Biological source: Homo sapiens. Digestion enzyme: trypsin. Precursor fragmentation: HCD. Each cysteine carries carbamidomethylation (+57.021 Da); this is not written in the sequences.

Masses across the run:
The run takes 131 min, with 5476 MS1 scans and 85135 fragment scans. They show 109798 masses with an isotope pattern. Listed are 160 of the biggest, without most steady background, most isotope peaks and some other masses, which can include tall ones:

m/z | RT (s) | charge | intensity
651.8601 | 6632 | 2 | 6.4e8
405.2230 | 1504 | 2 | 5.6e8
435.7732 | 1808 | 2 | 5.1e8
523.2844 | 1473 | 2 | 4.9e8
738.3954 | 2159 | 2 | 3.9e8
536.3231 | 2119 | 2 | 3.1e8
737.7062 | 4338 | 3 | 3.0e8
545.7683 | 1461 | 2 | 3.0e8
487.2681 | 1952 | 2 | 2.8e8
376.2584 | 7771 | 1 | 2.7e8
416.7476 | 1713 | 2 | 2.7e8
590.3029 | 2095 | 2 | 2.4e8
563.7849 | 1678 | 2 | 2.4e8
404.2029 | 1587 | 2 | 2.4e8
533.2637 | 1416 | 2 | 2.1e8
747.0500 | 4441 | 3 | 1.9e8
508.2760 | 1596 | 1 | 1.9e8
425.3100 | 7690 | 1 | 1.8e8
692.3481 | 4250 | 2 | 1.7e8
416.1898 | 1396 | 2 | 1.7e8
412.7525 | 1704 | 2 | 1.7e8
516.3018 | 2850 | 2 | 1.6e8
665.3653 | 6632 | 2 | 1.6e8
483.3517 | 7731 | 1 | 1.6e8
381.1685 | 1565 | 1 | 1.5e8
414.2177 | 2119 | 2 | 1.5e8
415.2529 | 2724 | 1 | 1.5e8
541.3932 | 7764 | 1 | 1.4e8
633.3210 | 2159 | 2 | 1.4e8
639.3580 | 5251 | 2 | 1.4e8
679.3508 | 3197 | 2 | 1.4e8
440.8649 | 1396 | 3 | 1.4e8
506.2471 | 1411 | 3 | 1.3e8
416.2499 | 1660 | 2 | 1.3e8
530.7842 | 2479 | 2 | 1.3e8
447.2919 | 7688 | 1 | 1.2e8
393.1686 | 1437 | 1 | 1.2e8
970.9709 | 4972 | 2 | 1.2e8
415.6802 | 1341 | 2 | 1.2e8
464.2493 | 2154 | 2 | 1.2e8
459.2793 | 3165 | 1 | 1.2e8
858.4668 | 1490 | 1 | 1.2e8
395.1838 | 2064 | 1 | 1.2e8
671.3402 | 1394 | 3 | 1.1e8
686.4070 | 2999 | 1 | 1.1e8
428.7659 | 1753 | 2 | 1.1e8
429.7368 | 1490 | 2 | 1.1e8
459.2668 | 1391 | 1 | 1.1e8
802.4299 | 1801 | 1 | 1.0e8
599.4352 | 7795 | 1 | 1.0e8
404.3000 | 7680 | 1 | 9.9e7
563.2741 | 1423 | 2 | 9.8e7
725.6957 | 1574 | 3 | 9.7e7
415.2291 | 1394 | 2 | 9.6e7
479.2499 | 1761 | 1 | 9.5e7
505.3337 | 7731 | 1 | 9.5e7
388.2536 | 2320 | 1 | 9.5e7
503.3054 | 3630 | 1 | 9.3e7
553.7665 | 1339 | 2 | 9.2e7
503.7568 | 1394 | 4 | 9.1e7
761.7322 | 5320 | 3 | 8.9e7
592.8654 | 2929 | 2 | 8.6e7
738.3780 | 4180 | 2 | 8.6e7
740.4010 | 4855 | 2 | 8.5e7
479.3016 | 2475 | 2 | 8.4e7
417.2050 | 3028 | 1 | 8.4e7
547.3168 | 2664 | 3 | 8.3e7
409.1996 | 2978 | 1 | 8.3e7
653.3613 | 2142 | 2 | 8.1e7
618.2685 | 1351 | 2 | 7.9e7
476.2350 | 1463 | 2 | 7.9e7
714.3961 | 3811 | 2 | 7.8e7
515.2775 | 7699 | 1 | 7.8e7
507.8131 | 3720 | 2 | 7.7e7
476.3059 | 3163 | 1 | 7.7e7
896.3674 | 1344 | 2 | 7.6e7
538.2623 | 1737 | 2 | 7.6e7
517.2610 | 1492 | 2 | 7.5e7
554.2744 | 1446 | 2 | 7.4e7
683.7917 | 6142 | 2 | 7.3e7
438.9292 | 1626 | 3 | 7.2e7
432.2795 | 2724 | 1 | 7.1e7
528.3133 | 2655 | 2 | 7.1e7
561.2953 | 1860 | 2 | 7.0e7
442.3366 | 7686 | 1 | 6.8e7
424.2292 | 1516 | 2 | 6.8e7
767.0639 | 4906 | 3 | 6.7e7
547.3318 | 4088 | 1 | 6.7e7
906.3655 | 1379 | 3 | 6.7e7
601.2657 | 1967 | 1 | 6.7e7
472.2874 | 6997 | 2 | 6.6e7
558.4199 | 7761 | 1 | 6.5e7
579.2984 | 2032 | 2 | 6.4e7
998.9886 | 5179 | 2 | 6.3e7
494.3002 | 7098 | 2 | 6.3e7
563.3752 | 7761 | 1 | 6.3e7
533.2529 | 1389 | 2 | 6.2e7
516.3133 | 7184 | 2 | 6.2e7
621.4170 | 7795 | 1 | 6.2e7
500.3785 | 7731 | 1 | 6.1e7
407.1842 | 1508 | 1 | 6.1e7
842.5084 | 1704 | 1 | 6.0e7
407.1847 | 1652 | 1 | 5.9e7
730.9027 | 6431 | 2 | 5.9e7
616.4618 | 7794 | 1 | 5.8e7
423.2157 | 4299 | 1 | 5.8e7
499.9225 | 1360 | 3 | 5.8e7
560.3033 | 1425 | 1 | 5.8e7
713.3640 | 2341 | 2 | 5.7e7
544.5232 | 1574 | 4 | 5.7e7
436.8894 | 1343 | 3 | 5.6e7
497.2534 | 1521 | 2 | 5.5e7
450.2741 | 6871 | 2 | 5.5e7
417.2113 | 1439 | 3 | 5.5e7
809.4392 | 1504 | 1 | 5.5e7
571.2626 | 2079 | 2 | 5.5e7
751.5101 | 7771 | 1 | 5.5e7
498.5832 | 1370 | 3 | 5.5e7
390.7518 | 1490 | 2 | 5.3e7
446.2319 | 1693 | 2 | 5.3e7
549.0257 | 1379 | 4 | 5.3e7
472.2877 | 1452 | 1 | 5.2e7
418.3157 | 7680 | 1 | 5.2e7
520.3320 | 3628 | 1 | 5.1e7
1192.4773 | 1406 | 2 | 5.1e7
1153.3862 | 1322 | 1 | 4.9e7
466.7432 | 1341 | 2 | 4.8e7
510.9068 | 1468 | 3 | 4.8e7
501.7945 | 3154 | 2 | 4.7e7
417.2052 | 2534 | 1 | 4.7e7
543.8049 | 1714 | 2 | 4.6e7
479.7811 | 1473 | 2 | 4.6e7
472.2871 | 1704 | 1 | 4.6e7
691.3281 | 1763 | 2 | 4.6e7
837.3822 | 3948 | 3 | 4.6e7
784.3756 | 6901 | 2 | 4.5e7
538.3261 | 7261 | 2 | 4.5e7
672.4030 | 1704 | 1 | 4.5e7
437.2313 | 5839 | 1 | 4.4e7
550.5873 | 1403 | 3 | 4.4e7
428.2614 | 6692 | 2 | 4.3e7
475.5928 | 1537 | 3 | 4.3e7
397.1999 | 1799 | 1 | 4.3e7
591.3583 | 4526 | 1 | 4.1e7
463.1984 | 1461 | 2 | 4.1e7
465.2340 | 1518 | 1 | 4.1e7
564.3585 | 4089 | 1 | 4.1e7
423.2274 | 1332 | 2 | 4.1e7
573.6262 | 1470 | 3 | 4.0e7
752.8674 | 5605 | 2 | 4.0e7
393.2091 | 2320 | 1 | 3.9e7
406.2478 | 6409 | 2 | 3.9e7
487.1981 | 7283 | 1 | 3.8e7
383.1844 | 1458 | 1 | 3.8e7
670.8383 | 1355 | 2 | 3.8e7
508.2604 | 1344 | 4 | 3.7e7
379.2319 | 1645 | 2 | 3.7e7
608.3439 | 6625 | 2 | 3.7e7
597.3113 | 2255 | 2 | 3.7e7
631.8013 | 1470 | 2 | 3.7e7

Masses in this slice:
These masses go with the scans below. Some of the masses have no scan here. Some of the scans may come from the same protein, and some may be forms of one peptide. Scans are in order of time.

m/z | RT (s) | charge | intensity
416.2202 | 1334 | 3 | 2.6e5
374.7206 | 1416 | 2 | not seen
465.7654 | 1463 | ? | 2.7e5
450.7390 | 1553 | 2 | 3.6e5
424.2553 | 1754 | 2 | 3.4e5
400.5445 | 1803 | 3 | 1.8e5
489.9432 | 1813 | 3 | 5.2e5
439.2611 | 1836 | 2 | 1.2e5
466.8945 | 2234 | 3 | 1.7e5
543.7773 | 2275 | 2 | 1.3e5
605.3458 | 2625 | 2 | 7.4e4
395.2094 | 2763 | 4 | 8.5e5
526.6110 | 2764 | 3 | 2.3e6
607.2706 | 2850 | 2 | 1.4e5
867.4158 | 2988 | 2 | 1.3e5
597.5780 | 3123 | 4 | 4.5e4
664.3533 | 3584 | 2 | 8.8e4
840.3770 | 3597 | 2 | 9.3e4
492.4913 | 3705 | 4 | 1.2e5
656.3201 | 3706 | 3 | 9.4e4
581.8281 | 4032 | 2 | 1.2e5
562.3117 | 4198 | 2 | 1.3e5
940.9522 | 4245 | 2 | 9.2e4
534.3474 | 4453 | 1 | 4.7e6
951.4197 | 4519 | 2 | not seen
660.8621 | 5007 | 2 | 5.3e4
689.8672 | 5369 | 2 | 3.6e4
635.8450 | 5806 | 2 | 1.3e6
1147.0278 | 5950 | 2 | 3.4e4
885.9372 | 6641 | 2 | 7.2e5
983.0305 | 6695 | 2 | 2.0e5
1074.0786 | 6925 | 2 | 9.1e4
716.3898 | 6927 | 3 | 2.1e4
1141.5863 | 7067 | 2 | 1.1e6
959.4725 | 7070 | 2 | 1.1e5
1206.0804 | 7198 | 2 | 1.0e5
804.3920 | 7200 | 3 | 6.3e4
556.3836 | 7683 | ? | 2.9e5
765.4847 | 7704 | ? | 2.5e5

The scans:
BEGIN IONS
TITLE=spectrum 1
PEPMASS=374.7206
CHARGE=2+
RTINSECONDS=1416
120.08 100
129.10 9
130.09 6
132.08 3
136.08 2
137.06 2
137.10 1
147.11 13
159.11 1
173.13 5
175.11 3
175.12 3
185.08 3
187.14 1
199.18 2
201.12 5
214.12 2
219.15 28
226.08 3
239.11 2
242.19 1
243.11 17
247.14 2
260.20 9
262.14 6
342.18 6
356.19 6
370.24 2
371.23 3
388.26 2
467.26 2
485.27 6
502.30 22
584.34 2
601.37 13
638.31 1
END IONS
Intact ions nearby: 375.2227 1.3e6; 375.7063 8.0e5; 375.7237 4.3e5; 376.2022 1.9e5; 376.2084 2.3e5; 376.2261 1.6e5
Marked peaks: 147.11 = y_1, 260.20 = y_2, 388.26 = y_4, 502.30 = y_5, 247.14 = b_2, 129.10 = y_1-H2O, 130.09 = y_1-NH3, 242.19 = y_2-H2O, 370.24 = y_4-H2O, 371.23 = y_4-NH3, 485.27 = y_5-NH3, 219.15 = a_2, 243.11 = NGA internal, 356.19 = NGAL internal, 120.08 = immonium F
Potential peptides: {"VFNGALK": 0.85, "FVNGALK": 0.10}
From: Zinc finger FYVE domain-containing protein 16 (ZFYVE16, Q7Z3T8)

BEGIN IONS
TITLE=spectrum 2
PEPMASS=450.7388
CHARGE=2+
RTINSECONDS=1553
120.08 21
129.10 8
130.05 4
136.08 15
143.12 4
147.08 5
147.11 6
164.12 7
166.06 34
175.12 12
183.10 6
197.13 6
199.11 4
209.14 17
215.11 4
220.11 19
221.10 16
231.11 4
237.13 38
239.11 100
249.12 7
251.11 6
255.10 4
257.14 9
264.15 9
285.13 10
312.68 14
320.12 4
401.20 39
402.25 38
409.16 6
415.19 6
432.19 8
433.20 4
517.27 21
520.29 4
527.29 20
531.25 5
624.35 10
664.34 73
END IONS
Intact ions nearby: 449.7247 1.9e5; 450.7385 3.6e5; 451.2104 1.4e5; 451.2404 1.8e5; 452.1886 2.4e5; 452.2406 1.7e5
Marked peaks: 175.12 = y_1, 402.25 = y_4, 517.27 = y_5, 664.34 = y_6, 401.20 = y_7++, 237.13 = b_2, 215.11 = y_2-NH3, 209.14 = a_2, 257.14 = HF-CO internal, 285.13 = HF internal, 320.12 = FDG internal, 120.08 = immonium F
Potential peptides: {"VHFDGLGR": 0.99}
From: Sorting and assembly machinery component 50 homolog (SAMM50, Q9Y512)

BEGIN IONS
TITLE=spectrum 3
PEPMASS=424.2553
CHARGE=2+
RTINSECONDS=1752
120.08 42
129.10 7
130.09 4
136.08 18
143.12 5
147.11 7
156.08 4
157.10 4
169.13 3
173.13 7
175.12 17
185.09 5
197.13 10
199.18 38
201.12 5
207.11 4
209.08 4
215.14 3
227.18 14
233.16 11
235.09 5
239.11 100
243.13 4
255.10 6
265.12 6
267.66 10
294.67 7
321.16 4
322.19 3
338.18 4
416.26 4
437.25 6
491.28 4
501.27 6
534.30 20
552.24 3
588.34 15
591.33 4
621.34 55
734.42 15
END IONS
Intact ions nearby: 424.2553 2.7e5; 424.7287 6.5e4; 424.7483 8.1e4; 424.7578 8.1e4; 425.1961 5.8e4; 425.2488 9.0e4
Marked peaks: 175.12 = y_1, 338.18 = y_2, 437.25 = y_3, 534.30 = y_4, 267.66 = y_4++, 621.34 = y_5, 734.42 = y_6, 227.18 = b_2, 321.16 = y_2-NH3, 199.18 = a_2, 157.10 = SP-CO internal, 169.13 = PV-CO internal, 173.13 = LS-CO internal, 185.09 = SP internal, 197.13 = PV internal, 201.12 = LS internal, 136.08 = immonium Y
Potential peptides: {"ILSPVYR": 0.99}
From: Focal adhesion kinase 1 (PTK2, Q05397)

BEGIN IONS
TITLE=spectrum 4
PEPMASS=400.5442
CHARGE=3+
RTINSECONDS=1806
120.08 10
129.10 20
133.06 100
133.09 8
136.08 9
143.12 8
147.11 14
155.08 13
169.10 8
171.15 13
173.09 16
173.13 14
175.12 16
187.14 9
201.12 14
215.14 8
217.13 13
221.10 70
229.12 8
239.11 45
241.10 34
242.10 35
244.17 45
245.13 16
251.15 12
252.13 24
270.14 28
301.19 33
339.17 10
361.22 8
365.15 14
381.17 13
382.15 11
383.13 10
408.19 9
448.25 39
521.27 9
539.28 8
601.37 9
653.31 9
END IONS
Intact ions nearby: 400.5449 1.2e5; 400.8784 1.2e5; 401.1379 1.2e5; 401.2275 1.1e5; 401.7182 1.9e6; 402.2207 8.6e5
Marked peaks: 175.12 = y_1, 361.22 = y_3, 448.25 = y_4, 251.15 = b_2, 653.31 = b_6
Potential peptides: {"LHVDMGVSSVR": 0.80}
From: Focal adhesion kinase 1 (PTK2, Q05397), if the peptide is right

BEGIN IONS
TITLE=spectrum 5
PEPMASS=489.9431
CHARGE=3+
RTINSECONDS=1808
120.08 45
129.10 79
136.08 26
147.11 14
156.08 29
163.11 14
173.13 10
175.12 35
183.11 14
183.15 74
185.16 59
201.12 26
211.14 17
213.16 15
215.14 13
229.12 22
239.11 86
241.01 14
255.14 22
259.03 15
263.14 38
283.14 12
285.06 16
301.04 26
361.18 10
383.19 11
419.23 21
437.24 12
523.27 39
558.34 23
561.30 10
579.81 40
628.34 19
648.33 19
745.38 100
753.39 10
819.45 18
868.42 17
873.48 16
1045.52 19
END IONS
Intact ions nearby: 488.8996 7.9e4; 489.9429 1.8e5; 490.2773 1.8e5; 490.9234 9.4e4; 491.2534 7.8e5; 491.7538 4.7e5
Marked peaks: 175.12 = y_1, 361.18 = y_3, 561.30 = y_5, 648.33 = y_6, 745.38 = y_7, 873.48 = y_8, 437.24 = y_8++, 1045.52 = y_10, 523.27 = y_10++, 579.81 = y_11++, 628.34 = y_12++, 419.23 = y_12+++, 213.16 = b_2, 185.16 = a_2, 383.19 = PIGD internal
Potential peptides: {"LVPIGDKPSSIADR": 0.99}
From: Sorting and assembly machinery component 50 homolog (SAMM50, Q9Y512)

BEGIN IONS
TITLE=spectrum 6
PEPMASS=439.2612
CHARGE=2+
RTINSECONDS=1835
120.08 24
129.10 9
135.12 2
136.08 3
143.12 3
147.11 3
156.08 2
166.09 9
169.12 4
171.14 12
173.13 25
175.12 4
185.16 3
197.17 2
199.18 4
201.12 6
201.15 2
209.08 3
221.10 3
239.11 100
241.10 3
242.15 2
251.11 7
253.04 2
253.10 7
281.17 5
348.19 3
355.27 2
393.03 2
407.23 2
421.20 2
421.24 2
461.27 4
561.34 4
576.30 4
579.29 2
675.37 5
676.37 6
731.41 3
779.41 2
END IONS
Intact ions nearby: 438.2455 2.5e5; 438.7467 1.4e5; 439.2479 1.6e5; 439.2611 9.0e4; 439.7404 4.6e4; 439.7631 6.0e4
Marked peaks: none
Potential peptides: no reliable match

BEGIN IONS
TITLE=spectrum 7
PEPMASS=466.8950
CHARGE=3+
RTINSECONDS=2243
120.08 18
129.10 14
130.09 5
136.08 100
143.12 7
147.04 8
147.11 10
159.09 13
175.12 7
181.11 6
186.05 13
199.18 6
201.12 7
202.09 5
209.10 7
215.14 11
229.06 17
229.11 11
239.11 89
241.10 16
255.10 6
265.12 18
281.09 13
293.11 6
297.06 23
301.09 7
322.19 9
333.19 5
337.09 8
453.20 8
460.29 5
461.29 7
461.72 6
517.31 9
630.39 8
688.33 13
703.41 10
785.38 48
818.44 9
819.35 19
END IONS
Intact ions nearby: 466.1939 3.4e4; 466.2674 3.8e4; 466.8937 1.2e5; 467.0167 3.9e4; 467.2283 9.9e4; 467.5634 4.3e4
Marked peaks: 147.11 = y_1, 333.19 = y_2, 688.33 = y_5, 785.38 = y_6, 461.72 = y_7++, 293.11 = b_2, 129.10 = y_1-H2O, 130.09 = y_1-NH3, 265.12 = a_2, 322.19 = LAH internal, 453.20 = PPEE internal, 136.08 = immonium Y, 159.09 = immonium W
Potential peptides: {"YELAHPPEEWK": 0.99}
From: Focal adhesion kinase 1 (PTK2, Q05397)

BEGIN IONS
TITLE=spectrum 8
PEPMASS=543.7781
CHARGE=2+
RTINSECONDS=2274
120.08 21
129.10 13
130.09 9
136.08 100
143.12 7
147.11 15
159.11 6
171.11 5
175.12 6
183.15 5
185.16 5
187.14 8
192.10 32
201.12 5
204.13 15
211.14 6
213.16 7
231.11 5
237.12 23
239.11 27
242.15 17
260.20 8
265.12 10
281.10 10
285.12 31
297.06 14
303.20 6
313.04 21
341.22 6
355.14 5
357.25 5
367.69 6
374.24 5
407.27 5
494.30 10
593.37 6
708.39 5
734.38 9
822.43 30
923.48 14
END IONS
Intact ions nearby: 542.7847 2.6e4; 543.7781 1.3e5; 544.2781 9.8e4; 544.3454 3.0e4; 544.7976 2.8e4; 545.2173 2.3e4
Marked peaks: 147.11 = y_1, 260.20 = y_2, 407.27 = y_3, 494.30 = y_4, 593.37 = y_5, 708.39 = y_6, 822.43 = y_8, 923.48 = y_9, 265.12 = b_2, 129.10 = y_1-H2O, 130.09 = y_1-NH3, 237.12 = a_2, 120.08 = immonium F, 136.08 = immonium Y
Potential peptides: {"YTGGDVSFIK": 0.99}
From: Sorting and assembly machinery component 50 homolog (SAMM50, Q9Y512)

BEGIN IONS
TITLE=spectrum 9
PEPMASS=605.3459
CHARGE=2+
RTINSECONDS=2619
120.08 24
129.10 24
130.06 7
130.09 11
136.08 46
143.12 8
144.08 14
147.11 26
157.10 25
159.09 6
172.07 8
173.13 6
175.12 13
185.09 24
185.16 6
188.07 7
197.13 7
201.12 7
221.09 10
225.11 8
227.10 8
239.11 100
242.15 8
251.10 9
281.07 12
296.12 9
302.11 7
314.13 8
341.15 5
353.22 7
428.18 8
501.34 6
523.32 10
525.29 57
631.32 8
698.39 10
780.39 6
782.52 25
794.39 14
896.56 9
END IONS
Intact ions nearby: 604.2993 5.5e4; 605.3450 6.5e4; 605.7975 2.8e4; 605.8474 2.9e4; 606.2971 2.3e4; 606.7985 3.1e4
Marked peaks: 147.11 = y_1, 501.34 = y_5, 782.52 = y_8, 896.56 = y_9, 185.09 = b_2, 314.13 = b_3, 428.18 = b_4, 780.39 = b_8, 129.10 = y_1-H2O, 130.09 = y_1-NH3, 296.12 = b_3-H2O, 157.10 = a_2, 242.15 = AVA internal, 341.15 = PEN internal, 353.22 = PALA internal, 523.32 = PALAVA internal
Potential peptides: {"SPENPALAVAIK": 0.99}
From: Focal adhesion kinase 1 (PTK2, Q05397)

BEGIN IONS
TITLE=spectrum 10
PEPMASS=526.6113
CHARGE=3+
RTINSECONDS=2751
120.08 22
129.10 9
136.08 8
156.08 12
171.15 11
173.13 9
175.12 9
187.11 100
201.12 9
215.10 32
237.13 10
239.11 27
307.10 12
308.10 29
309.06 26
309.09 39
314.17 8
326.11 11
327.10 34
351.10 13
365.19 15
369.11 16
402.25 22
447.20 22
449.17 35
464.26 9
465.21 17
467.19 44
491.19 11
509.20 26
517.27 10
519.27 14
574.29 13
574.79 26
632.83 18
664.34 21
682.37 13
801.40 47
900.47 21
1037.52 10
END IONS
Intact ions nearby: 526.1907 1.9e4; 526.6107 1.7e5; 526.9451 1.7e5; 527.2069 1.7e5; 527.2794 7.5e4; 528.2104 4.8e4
Relative to scan 2, this peptide measures about 677.35 Da heavier. Shared peaks include that scan's y_1, y_4, y_5 and y_6.
Marked peaks: 175.12 = y_1, 402.25 = y_4, 517.27 = y_5, 664.34 = y_6, 801.40 = y_7, 900.47 = y_8, 1037.52 = y_9, 519.27 = y_9++, 632.83 = y_11++, 682.37 = y_12++, 215.10 = b_2, 314.17 = b_3, 574.29 = y_10-H2O++, 574.79 = y_10-NH3++, 187.11 = a_2, 237.13 = HV internal, 365.19 = VQH internal, 464.26 = VVQH internal, 120.08 = immonium F
Potential peptides: {"DVVVQHVHFDGLGR": 0.99}
From: Sorting and assembly machinery component 50 homolog (SAMM50, Q9Y512)

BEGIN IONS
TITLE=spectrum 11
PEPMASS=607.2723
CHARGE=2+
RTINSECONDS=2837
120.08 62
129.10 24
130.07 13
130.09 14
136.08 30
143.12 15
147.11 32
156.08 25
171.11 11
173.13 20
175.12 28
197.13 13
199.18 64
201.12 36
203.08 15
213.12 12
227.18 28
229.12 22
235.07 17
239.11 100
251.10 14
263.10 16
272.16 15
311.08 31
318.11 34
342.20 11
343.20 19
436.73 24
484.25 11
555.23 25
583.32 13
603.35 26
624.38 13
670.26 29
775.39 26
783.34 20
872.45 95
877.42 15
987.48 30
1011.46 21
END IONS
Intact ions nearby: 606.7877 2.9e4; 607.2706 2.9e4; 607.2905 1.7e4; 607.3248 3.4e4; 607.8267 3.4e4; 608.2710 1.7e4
Marked peaks: 175.12 = y_1, 555.23 = y_4, 670.26 = y_5, 783.34 = y_6, 1011.46 = y_8, 203.08 = b_2, 318.11 = b_3, 136.08 = immonium Y
Potential peptides: {"MADLIDGYCR": 0.99}
From: Focal adhesion kinase 1 (PTK2, Q05397) (or a close relative)

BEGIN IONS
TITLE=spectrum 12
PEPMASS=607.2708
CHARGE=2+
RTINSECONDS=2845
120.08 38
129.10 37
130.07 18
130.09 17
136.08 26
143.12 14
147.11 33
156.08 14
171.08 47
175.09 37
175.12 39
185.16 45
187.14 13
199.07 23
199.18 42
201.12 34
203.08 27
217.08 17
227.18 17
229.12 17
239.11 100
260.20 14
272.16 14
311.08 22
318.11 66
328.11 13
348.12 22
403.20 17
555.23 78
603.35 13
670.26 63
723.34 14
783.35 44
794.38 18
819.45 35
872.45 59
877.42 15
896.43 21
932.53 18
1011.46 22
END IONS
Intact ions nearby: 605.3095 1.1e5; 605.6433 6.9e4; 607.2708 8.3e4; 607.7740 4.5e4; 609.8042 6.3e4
Same precursor as scan 11 and at about the same time. Shared peaks include scan 11's b_2, b_3, y_1, y_4, y_5, y_6 and y_8.
Marked peaks: 175.12 = y_1, 555.23 = y_4, 670.26 = y_5, 783.35 = y_6, 896.43 = y_7, 1011.46 = y_8, 203.08 = b_2, 318.11 = b_3, 175.09 = a_2, 136.08 = immonium Y
Potential peptides: {"MADLIDGYCR": 0.99}
From: Focal adhesion kinase 1 (PTK2, Q05397) (or a close relative)

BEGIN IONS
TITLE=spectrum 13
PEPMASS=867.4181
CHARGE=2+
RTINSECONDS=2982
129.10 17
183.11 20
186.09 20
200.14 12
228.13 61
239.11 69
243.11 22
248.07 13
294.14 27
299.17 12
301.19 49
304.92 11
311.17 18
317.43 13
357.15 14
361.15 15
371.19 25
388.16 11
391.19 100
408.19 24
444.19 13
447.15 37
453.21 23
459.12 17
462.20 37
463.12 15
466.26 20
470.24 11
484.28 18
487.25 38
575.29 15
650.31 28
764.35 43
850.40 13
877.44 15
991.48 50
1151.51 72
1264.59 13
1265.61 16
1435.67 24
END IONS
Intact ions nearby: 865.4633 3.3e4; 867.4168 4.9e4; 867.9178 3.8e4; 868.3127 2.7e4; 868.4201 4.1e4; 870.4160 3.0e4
Marked peaks: 301.19 = y_3, 487.25 = y_5, 650.31 = y_6, 764.35 = y_7, 877.44 = y_8, 991.48 = y_9, 1151.51 = y_10, 1264.59 = y_11, 1435.67 = y_13, 228.13 = b_2, 299.17 = b_3, 470.24 = b_5, 129.10 = y_1-H2O, 453.21 = b_5-NH3, 200.14 = a_2, 186.09 = NA internal, 243.11 = NAG internal, 357.15 = NAGN internal, 388.16 = NLC internal, 1265.61 = y_11 13C
Potential peptides: {"LNAGNLCNLNYGEGPK": 0.99}
From: Sorting and assembly machinery component 50 homolog (SAMM50, Q9Y512)

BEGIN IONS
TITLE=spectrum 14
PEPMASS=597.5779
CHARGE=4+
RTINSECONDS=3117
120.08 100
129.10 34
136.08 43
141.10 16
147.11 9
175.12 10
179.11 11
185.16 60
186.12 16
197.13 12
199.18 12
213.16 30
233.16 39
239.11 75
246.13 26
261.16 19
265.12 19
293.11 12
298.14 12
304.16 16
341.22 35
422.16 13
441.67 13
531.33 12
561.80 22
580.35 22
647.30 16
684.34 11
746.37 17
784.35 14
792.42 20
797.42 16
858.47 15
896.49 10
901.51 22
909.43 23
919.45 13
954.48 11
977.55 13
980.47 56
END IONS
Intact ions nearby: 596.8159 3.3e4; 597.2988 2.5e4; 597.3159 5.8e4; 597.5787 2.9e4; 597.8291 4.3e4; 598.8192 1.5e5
Marked peaks: 147.11 = y_1, 341.22 = y_3, 580.35 = y_6, 792.42 = y_8, 977.55 = y_10, 261.16 = b_2, 129.10 = y_1-H2O, 233.16 = a_2, 120.08 = immonium F, 136.08 = immonium Y
Potential peptides: {"FLIGNQHIYQPVGKPDPAAPPK": 0.90}
From: a variant or close relative of Focal adhesion kinase 1 (PTK2, Q05397)

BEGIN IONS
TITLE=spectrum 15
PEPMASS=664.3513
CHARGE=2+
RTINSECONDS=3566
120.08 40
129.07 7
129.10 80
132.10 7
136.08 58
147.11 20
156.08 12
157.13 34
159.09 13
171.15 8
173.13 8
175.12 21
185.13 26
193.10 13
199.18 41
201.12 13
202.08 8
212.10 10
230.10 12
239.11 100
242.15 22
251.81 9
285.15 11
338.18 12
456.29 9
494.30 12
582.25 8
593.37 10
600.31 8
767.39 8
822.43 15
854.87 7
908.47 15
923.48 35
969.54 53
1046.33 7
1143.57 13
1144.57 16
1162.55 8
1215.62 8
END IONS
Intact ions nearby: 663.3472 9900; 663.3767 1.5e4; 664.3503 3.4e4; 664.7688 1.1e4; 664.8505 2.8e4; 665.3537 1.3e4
Relative to scan 8, this peptide measures about 241.15 Da heavier. The peaks in common include that scan's y_1, y_4, y_5, y_8 and y_9.
Marked peaks: 147.11 = y_1, 494.30 = y_4, 593.37 = y_5, 822.43 = y_8, 923.48 = y_9, 1143.57 = y_11, 185.13 = b_2, 242.15 = b_3, 129.10 = y_1-H2O, 157.13 = a_2, 120.08 = immonium F, 136.08 = immonium Y, 1144.57 = y_11 13C
Potential peptides: {"LAGYTGGDVSFIK": 0.99}
From: Sorting and assembly machinery component 50 homolog (SAMM50, Q9Y512)

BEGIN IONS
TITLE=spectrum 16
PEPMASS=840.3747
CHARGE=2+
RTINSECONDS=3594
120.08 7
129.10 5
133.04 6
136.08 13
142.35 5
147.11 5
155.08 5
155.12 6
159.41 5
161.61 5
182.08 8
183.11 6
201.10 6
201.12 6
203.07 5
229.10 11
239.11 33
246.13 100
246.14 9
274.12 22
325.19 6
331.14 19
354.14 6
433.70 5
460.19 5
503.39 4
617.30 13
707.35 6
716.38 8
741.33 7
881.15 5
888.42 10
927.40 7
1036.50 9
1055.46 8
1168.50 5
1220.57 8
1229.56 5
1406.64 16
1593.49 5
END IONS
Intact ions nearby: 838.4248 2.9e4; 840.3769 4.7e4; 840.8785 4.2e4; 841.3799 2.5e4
Marked peaks: 182.08 = y_1, 617.30 = y_5, 716.38 = y_6, 888.42 = y_8, 1220.57 = y_11, 1406.64 = y_13, 274.12 = b_2, 331.14 = b_3, 460.19 = b_4, 741.33 = b_14-NH3++, 133.04 = a_1, 246.13 = a_2, 120.08 = immonium F, 136.08 = immonium Y
Potential peptides: {"CIGEGQFGDVHQGIY": 0.99}
From: Focal adhesion kinase 1 (PTK2, Q05397)

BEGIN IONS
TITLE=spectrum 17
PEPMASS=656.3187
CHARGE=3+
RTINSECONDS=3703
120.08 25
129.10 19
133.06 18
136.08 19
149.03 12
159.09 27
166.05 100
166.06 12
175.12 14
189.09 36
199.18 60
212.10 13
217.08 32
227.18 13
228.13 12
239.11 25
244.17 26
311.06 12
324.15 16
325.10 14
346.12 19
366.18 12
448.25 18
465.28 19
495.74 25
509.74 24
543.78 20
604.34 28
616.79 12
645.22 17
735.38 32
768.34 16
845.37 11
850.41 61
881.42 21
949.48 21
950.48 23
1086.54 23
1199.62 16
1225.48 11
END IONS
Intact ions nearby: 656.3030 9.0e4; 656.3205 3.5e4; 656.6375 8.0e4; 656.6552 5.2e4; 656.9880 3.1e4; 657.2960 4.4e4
Marked peaks: 175.12 = y_1, 448.25 = y_4, 604.34 = y_6, 735.38 = y_7, 850.41 = y_8, 949.48 = y_9, 1086.54 = y_10, 543.78 = y_10++, 1199.62 = y_11, 217.08 = b_2, 346.12 = b_3, 768.34 = b_6, 881.42 = b_7, 509.74 = b_8++, 616.79 = b_10++, 189.09 = a_2, 324.15 = HW internal, 366.18 = EVH internal, 159.09 = immonium W, 950.48 = y_9 13C
Potential peptides: {"SEEVHWLHVDMGVSSVR": 0.99}
From: Focal adhesion kinase 1 (PTK2, Q05397)

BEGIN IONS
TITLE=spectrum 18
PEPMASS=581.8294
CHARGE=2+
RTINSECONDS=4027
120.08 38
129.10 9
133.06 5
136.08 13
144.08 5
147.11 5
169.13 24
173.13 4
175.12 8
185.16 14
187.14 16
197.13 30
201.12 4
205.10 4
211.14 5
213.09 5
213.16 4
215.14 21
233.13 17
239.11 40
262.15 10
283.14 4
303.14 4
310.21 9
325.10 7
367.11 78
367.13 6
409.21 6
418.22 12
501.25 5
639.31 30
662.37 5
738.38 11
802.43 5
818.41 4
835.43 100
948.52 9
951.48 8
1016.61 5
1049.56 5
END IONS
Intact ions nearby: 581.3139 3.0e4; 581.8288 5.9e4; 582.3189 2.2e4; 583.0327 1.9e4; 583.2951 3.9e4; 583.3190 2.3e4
Marked peaks: 175.12 = y_1, 262.15 = y_2, 639.31 = y_5, 738.38 = y_6, 835.43 = y_7, 418.22 = y_7++, 948.52 = y_8, 1049.56 = y_9, 215.14 = b_2, 818.41 = y_7-NH3, 409.21 = y_7-H2O++, 197.13 = b_2-H2O, 310.21 = b_3-H2O, 187.14 = a_2, 173.13 = VT-CO internal, 201.12 = VT internal, 211.14 = IP internal, 120.08 = immonium F
Potential peptides: {"ITIPVTFESR": 0.99}
From: Heat shock protein beta-1 (HSPB1, P04792)

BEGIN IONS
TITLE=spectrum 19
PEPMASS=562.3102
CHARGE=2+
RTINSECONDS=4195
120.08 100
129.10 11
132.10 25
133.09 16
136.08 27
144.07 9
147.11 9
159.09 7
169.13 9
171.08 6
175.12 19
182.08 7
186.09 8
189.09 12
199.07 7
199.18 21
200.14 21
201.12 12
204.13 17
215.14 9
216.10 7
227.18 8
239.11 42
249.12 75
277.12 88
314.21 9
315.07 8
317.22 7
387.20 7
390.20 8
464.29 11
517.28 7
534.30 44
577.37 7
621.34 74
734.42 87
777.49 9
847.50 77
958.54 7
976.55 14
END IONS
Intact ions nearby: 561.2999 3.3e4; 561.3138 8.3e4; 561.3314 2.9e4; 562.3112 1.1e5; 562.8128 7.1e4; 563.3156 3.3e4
Relative to scan 3, the neutral mass is about 276.11 Da heavier. Shared peaks include scan 3's y_1, y_4, y_5 and y_6.
Marked peaks: 175.12 = y_1, 534.30 = y_4, 621.34 = y_5, 734.42 = y_6, 847.50 = y_7, 976.55 = y_8, 277.12 = b_2, 390.20 = b_3, 517.28 = y_4-NH3, 958.54 = y_8-H2O, 249.12 = a_2, 199.18 = IL-CO internal, 201.12 = LS internal, 227.18 = IL internal, 314.21 = ILS internal, 120.08 = immonium F, 136.08 = immonium Y
Potential peptides: {"FEILSPVYR": 0.99}
From: Focal adhesion kinase 1 (PTK2, Q05397)

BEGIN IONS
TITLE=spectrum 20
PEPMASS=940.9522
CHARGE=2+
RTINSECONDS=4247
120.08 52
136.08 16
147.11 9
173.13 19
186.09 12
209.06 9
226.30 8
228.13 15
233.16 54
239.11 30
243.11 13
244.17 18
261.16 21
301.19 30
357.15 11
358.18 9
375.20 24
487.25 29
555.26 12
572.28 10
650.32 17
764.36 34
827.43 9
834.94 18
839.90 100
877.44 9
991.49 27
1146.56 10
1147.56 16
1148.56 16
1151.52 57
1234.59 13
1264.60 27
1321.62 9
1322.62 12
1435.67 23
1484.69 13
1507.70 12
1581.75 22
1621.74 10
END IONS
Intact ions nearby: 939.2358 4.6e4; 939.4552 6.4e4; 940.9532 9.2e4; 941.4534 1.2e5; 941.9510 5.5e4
Against scan 13, this peptide measures about 147.07 Da heavier. Shared peaks include that scan's y_5, y_6, y_7, y_8, y_9, y_10, y_11 and y_13. Shifted by that mass: that scan's b_2 to 375.20 (b_3 here).
Marked peaks: 147.11 = y_1, 244.17 = y_2, 301.19 = y_3, 487.25 = y_5, 650.32 = y_6, 764.36 = y_7, 877.44 = y_8, 991.49 = y_9, 1151.52 = y_10, 1264.60 = y_11, 1435.67 = y_13, 261.16 = b_2, 375.20 = b_3, 358.18 = b_3-NH3, 233.16 = a_2, 186.09 = NA internal, 228.13 = LN internal, 243.11 = NAG internal, 357.15 = NAGN internal, 120.08 = immonium F, 136.08 = immonium Y
Potential peptides: {"FLNAGNLCNLNYGEGPK": 0.99}
From: Sorting and assembly machinery component 50 homolog (SAMM50, Q9Y512)

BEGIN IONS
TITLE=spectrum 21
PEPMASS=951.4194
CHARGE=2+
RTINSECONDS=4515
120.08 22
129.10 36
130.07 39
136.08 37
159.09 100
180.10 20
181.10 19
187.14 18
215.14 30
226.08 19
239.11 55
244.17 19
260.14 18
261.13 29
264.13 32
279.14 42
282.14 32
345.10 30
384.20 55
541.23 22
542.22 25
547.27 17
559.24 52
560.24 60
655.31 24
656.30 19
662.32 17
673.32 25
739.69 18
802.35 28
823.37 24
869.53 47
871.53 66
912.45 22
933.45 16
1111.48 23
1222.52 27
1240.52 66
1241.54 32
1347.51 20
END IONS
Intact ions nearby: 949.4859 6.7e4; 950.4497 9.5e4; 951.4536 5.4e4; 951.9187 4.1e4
Marked peaks: 662.32 = y_6, 384.20 = b_3, 547.27 = b_4, 823.37 = b_6, 1111.48 = b_9, 1240.52 = b_10, 1222.52 = b_10-H2O, 120.08 = immonium F, 136.08 = immonium Y, 159.09 = immonium W
Potential peptides: {"VFHYFESNSEPTTWAS": 0.85}
From: Focal adhesion kinase 1 (PTK2, Q05397)

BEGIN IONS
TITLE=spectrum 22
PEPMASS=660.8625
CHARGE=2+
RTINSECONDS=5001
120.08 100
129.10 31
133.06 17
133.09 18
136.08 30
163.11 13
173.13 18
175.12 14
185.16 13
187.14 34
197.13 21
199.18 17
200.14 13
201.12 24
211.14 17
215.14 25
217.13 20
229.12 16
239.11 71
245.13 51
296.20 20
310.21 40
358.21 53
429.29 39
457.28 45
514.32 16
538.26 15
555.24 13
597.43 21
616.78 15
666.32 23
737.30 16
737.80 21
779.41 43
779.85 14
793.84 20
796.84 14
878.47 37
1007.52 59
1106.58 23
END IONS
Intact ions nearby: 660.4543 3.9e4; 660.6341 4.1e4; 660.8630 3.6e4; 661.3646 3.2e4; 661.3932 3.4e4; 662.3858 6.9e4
Marked peaks: 175.12 = y_1, 538.26 = y_4, 666.32 = y_5, 779.41 = y_6, 878.47 = y_7, 1007.52 = y_8, 1106.58 = y_9, 215.14 = b_2, 197.13 = b_2-H2O, 296.20 = b_3-H2O, 187.14 = a_2, 173.13 = TV-CO internal, 201.12 = TV internal, 229.12 = VE internal, 120.08 = immonium F
Potential peptides: {"LTVEVLQEFSR": 0.99}
From: Exportin-4 (XPO4, Q9C0E2)

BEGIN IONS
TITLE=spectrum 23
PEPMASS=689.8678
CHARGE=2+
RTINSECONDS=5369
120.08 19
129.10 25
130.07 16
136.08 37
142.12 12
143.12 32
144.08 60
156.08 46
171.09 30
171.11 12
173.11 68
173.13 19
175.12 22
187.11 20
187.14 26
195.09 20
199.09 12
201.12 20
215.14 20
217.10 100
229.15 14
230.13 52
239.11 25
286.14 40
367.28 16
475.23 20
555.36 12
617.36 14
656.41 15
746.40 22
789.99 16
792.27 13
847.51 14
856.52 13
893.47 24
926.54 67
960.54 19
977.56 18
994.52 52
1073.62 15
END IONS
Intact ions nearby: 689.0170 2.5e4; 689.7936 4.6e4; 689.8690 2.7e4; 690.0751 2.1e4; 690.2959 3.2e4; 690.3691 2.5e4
Marked peaks: 175.12 = y_1, 617.36 = y_5, 746.40 = y_6, 893.47 = y_7, 994.52 = y_8, 171.11 = b_2, 286.14 = b_3, 143.12 = a_2, 120.08 = immonium F
Potential peptides: {"GLDVTFEVTELR": 0.99}
From: Sorting and assembly machinery component 50 homolog (SAMM50, Q9Y512)

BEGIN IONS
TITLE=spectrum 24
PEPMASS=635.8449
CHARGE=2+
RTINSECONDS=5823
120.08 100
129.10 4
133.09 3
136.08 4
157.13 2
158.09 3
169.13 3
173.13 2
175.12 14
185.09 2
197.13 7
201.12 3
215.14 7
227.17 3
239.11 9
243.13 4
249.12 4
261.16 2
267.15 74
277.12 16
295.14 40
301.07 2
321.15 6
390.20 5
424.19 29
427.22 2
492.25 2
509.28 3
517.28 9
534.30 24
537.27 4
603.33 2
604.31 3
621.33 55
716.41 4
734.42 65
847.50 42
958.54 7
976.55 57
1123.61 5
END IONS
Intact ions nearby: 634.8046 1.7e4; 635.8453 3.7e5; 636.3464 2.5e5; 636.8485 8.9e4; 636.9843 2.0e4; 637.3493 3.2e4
Against scan 19, the neutral mass is about 147.07 Da heavier. Recurring here: that scan's y_1, y_4, y_5, y_6, y_7 and y_8. Moved by the same mass: that scan's b_2 to 424.19 (b_3 here), b_3 to 537.27 (b_4 here).
Marked peaks: 175.12 = y_1, 534.30 = y_4, 621.33 = y_5, 734.42 = y_6, 847.50 = y_7, 976.55 = y_8, 1123.61 = y_9, 295.14 = b_2, 424.19 = b_3, 537.27 = b_4, 158.09 = y_1-NH3, 321.15 = y_2-NH3, 517.28 = y_4-NH3, 603.33 = y_5-H2O, 604.31 = y_5-NH3, 716.41 = y_6-H2O, 958.54 = y_8-H2O, 267.15 = a_2, 509.28 = a_4, 169.13 = PV-CO internal, 173.13 = LS-CO internal, 185.09 = SP internal, 197.13 = PV internal, 201.12 = LS internal, 215.14 = EI-CO internal, 227.17 = IL internal, 243.13 = EI internal, 249.12 = FE-CO internal, 277.12 = FE internal, 390.20 = FEI internal, 120.08 = immonium F, 136.08 = immonium Y
Potential peptides: {"FFEILSPVYR": 0.99}
From: Focal adhesion kinase 1 (PTK2, Q05397)

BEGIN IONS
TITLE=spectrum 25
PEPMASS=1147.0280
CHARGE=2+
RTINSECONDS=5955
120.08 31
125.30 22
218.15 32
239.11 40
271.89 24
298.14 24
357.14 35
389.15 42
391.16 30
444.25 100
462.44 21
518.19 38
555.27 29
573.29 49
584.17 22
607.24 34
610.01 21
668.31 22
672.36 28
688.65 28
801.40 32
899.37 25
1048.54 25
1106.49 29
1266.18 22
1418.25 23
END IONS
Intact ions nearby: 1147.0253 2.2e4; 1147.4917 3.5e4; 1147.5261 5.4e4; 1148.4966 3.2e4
Marked peaks: 218.15 = y_2, 444.25 = y_4, 573.29 = y_5, 672.36 = y_6, 801.40 = y_7, 357.14 = b_4, 555.27 = y_5-H2O, 298.14 = PEA internal, 120.08 = immonium F
Potential peptides: {"SGPDFGGLGEEAEFVEVEPEAK": 0.90}
From: Sorting and assembly machinery component 50 homolog (SAMM50, Q9Y512)

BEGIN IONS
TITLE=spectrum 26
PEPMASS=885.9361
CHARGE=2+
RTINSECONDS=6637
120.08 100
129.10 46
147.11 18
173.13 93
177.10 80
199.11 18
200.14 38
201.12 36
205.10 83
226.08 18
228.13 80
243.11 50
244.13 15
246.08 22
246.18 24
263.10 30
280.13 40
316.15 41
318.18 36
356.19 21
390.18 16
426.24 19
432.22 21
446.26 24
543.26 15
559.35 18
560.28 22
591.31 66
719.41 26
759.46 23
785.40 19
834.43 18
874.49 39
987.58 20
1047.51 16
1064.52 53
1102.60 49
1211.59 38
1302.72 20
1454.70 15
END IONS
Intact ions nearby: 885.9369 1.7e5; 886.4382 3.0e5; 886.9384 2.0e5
Marked peaks: 280.13 = y_2, 591.31 = y_5, 719.41 = y_6, 834.43 = y_7, 1064.52 = y_9, 1211.59 = y_10, 205.10 = b_2, 318.18 = b_3, 432.22 = b_4, 560.28 = b_5, 263.10 = y_2-NH3, 1047.51 = y_9-NH3, 543.26 = b_5-NH3, 177.10 = a_2, 199.11 = PT internal, 200.14 = LN-CO internal, 228.13 = LN internal, 243.11 = NQ internal, 244.13 = DK internal, 356.19 = LNQ internal, 390.18 = NQF internal, 426.24 = PTLN internal, 120.08 = immonium F
Potential peptides: {"GFLNQFTEDKPTLNF": 0.99}
From: Focal adhesion kinase 1 (PTK2, Q05397)

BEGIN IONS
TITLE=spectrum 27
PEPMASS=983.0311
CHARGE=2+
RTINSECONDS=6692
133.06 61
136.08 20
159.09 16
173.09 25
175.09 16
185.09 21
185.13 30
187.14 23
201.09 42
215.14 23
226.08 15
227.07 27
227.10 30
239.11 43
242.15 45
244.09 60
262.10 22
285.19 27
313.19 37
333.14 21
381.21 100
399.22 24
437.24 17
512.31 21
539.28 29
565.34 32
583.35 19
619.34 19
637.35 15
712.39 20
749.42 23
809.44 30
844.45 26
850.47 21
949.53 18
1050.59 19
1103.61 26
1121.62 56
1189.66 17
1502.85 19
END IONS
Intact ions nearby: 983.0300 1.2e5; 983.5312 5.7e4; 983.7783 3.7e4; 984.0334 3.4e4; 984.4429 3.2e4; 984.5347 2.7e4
Marked peaks: 133.06 = y_1, 262.10 = y_2, 333.14 = y_3, 844.45 = y_8, 185.13 = b_2, 242.15 = b_3, 313.19 = b_4, 539.28 = b_6, 749.42 = b_8, 850.47 = b_9, 949.53 = b_10, 1050.59 = b_11, 1121.62 = b_12, 244.09 = y_2-H2O, 1103.61 = b_12-H2O, 285.19 = a_4, 173.09 = TA internal, 185.09 = PS internal, 187.14 = LT-CO internal, 201.09 = AE internal, 215.14 = LT internal, 227.10 = PE internal, 399.22 = PSLT internal, 437.24 = PEPL internal, 512.31 = PLTVT internal, 583.35 = PLTVTA internal, 637.35 = PEPLTV internal
Potential peptides: {"IAGAPEPLTVTAPSLTIAEN": 0.99}
From: Focal adhesion kinase 1 (PTK2, Q05397)

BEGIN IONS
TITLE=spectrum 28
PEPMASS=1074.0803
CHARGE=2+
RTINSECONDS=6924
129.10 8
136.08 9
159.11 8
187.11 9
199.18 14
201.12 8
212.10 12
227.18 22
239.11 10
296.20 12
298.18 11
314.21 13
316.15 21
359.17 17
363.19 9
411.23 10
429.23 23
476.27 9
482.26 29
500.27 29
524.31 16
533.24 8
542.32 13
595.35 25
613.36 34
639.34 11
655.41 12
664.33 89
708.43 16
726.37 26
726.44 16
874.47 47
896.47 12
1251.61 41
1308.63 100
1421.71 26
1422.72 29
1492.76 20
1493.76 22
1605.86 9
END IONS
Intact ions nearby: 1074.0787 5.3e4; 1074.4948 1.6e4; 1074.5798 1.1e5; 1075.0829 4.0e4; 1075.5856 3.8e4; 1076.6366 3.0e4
Marked peaks: 363.19 = y_3, 476.27 = y_4, 639.34 = y_5, 726.37 = y_6, 896.47 = y_8, 1251.61 = y_11, 1308.63 = y_12, 1421.71 = y_13, 1492.76 = y_14, 227.18 = b_2, 314.21 = b_3, 542.32 = b_5, 655.41 = b_6, 726.44 = b_7, 129.10 = y_1-H2O, 296.20 = b_3-H2O, 524.31 = b_5-H2O, 708.43 = b_7-H2O, 199.18 = a_2, 159.11 = SV-CO internal, 187.11 = SV internal, 201.12 = IS internal, 316.15 = SVE internal, 429.23 = ISVE internal, 136.08 = immonium Y, 1422.72 = y_13 13C, 1493.76 = y_14 13C
Potential peptides: {"IISVELAIGPEEGISYLTDK": 0.99}
From: Focal adhesion kinase 1 (PTK2, Q05397)

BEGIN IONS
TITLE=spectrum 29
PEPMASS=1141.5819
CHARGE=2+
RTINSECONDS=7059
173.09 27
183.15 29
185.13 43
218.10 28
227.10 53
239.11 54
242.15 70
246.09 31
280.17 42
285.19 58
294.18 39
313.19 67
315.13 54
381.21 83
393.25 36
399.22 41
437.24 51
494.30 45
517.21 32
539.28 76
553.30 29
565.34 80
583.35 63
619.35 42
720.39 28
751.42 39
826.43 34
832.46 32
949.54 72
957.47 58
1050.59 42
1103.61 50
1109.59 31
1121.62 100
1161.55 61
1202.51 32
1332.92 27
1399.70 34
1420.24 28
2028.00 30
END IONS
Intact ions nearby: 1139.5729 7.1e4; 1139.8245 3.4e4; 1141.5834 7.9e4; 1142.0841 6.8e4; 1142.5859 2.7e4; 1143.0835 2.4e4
Compared with scan 27, this peptide measures about 317.10 Da heavier. Shared peaks include scan 27's b_2, b_3, b_4, b_6, b_10, b_11 and b_12. Moved by the same mass: scan 27's y_8 to 1161.55 (y_11 here).
Marked peaks: 1161.55 = y_11, 185.13 = b_2, 242.15 = b_3, 313.19 = b_4, 539.28 = b_6, 949.54 = b_10, 1050.59 = b_11, 1121.62 = b_12, 832.46 = b_9-H2O, 1103.61 = b_12-H2O, 285.19 = a_4, 315.13 = AEN internal, 399.22 = PSLT internal, 437.24 = PEPL internal, 583.35 = PLTVTA internal
Potential peptides: {"IAGAPEPLTVTAPSLTIAENMAD": 0.90}
From: Focal adhesion kinase 1 (PTK2, Q05397)

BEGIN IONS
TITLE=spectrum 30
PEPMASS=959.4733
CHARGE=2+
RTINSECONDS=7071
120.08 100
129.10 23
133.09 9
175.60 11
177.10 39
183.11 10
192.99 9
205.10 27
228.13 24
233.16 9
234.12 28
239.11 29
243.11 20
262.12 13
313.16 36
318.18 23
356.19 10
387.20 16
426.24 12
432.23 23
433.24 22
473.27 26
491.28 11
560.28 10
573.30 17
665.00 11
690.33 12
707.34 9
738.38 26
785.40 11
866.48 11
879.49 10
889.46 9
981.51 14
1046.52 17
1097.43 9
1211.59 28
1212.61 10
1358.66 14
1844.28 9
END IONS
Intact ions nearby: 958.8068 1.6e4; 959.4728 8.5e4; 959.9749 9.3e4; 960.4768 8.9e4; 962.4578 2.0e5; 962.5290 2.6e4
Against scan 26, this peptide measures about 147.07 Da heavier. Shared peaks include scan 26's b_2, b_3, b_4 and b_5. Moved by the same mass: scan 26's y_5 to 738.38 (y_6 here), y_6 to 866.48 (y_7 here), y_7 to 981.51 (y_8 here), y_9 to 1211.59 (y_10 here), y_10 to 1358.66 (y_11 here).
Marked peaks: 313.16 = y_2, 738.38 = y_6, 866.48 = y_7, 981.51 = y_8, 1211.59 = y_10, 1358.66 = y_11, 205.10 = b_2, 318.18 = b_3, 432.23 = b_4, 560.28 = b_5, 690.33 = b_6-NH3, 177.10 = a_2, 228.13 = LN internal, 234.12 = NF-CO internal, 243.11 = NQ internal, 262.12 = NF internal, 356.19 = LNQ internal, 426.24 = PTLN internal, 573.30 = PTLNF internal, 120.08 = immonium F
Potential peptides: {"GFLNQFTEDKPTLNFF": 0.99}
From: Focal adhesion kinase 1 (PTK2, Q05397)

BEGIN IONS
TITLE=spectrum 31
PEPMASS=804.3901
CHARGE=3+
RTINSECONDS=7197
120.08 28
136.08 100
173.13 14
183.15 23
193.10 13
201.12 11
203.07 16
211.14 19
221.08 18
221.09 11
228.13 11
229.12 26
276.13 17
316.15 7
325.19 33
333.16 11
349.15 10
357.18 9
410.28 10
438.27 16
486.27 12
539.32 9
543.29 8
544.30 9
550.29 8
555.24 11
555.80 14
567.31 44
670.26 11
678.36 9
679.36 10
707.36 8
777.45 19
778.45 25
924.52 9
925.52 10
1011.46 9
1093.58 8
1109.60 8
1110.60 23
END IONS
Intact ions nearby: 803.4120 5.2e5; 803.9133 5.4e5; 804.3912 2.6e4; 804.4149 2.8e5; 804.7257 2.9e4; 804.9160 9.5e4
Compared with scan 11, this peptide measures about 1197.62 Da heavier. The peaks in common include scan 11's y_4, y_5 and y_8.
Marked peaks: 555.24 = y_4, 670.26 = y_5, 1011.46 = y_8, 201.12 = b_2, 173.13 = a_2, 357.18 = TAPS internal, 136.08 = immonium Y
Potential peptides: {"TVTAPSLTIAENMADLIDGYCR": 0.60}
From: Focal adhesion kinase 1 (PTK2, Q05397), if the peptide is right

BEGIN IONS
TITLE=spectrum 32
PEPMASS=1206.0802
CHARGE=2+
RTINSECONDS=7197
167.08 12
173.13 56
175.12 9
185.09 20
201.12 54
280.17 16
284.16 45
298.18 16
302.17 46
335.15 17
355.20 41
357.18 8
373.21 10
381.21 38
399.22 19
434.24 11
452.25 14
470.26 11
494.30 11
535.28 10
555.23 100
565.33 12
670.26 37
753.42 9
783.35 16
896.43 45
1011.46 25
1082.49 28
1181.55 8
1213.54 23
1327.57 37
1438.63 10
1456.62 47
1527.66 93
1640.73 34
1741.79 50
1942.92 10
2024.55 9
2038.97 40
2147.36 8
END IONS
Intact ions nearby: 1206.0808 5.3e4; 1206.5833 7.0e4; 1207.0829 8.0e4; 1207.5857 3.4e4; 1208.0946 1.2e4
Relative to scan 11, this peptide measures about 1197.62 Da heavier. The peaks in common include scan 11's y_1, y_4, y_5, y_6 and y_8.
Marked peaks: 175.12 = y_1, 335.15 = y_2, 555.23 = y_4, 670.26 = y_5, 783.35 = y_6, 896.43 = y_7, 1011.46 = y_8, 1082.49 = y_9, 1213.54 = y_10, 1327.57 = y_11, 1456.62 = y_12, 1527.66 = y_13, 1640.73 = y_14, 1741.79 = y_15, 2038.97 = y_18, 201.12 = b_2, 302.17 = b_3, 373.21 = b_4, 470.26 = b_5, 284.16 = b_3-H2O, 355.20 = b_4-H2O, 452.25 = b_5-H2O, 753.42 = b_8-H2O, 173.13 = a_2, 167.08 = PS-H2O internal, 185.09 = PS internal, 280.17 = PSL-H2O internal, 298.18 = PSL internal, 357.18 = TAPS internal, 399.22 = PSLT internal
Potential peptides: {"TVTAPSLTIAENMADLIDGYCR": 0.99}
From: Focal adhesion kinase 1 (PTK2, Q05397)

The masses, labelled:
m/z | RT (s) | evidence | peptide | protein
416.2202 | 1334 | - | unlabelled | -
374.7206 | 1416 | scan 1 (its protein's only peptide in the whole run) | VFNGALK | ZFYVE16 (rests on one peptide)
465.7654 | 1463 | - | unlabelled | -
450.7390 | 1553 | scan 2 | VHFDGLGR | SAMM50
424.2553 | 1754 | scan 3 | ILSPVYR | PTK2
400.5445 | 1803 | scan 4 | LHVDMGVSSVR (uncertain) | PTK2, if the peptide is right
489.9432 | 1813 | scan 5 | LVPIGDKPSSIADR | SAMM50
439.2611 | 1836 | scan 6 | unlabelled | -
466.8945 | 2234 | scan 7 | YELAHPPEEWK | PTK2
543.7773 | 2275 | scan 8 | YTGGDVSFIK | SAMM50
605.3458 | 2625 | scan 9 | SPENPALAVAIK | PTK2
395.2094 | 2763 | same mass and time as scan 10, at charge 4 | DVVVQHVHFDGLGR | SAMM50
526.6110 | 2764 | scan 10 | DVVVQHVHFDGLGR | SAMM50
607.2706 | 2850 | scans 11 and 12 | MADLIDGYCR | PTK2 (or a close relative)
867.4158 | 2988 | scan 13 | LNAGNLCNLNYGEGPK | SAMM50
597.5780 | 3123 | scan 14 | FLIGNQHIYQPVGKPDPAAPPK | a variant or close relative of PTK2
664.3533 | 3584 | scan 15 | LAGYTGGDVSFIK | SAMM50
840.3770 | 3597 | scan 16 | CIGEGQFGDVHQGIY | PTK2
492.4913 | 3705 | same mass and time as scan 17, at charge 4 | SEEVHWLHVDMGVSSVR | PTK2
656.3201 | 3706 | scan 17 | SEEVHWLHVDMGVSSVR | PTK2
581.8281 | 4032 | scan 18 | ITIPVTFESR | HSPB1
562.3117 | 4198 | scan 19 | FEILSPVYR | PTK2
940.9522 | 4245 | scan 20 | FLNAGNLCNLNYGEGPK | SAMM50
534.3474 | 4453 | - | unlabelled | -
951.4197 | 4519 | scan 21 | VFHYFESNSEPTTWAS | PTK2
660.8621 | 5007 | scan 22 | LTVEVLQEFSR | XPO4
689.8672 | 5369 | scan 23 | GLDVTFEVTELR | SAMM50
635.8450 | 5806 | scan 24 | FFEILSPVYR | PTK2
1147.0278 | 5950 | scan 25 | SGPDFGGLGEEAEFVEVEPEAK | SAMM50
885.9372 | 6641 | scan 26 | GFLNQFTEDKPTLNF | PTK2
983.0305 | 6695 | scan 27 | IAGAPEPLTVTAPSLTIAEN | PTK2
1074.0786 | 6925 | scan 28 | IISVELAIGPEEGISYLTDK | PTK2
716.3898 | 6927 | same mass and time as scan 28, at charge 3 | IISVELAIGPEEGISYLTDK | PTK2
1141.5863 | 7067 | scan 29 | IAGAPEPLTVTAPSLTIAENMAD | PTK2
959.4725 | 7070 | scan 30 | GFLNQFTEDKPTLNFF | PTK2
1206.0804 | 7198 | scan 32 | TVTAPSLTIAENMADLIDGYCR | PTK2
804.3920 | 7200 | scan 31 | TVTAPSLTIAENMADLIDGYCR (uncertain) | PTK2, if the peptide is right
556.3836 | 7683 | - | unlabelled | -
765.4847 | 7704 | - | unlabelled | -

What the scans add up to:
- Scans 2, 5, 8, 10, 13, 15, 20, 23 and 25: 9 peptides of Sorting and assembly machinery component 50 homolog (SAMM50, Q9Y512). These scans cover residues 15-36, 44-57, 115-126, 285-297, 323-336 and 396-412 of its 469 residues.
- Scans 3, 7, 9, 11, 12, 14, 16, 17, 19, 21, 24, 26, 27, 28, 29, 30 and 32: 16 peptides of Focal adhesion kinase 1 (PTK2, Q05397) or of its close relatives. Scans 4 and 31 may belong here too.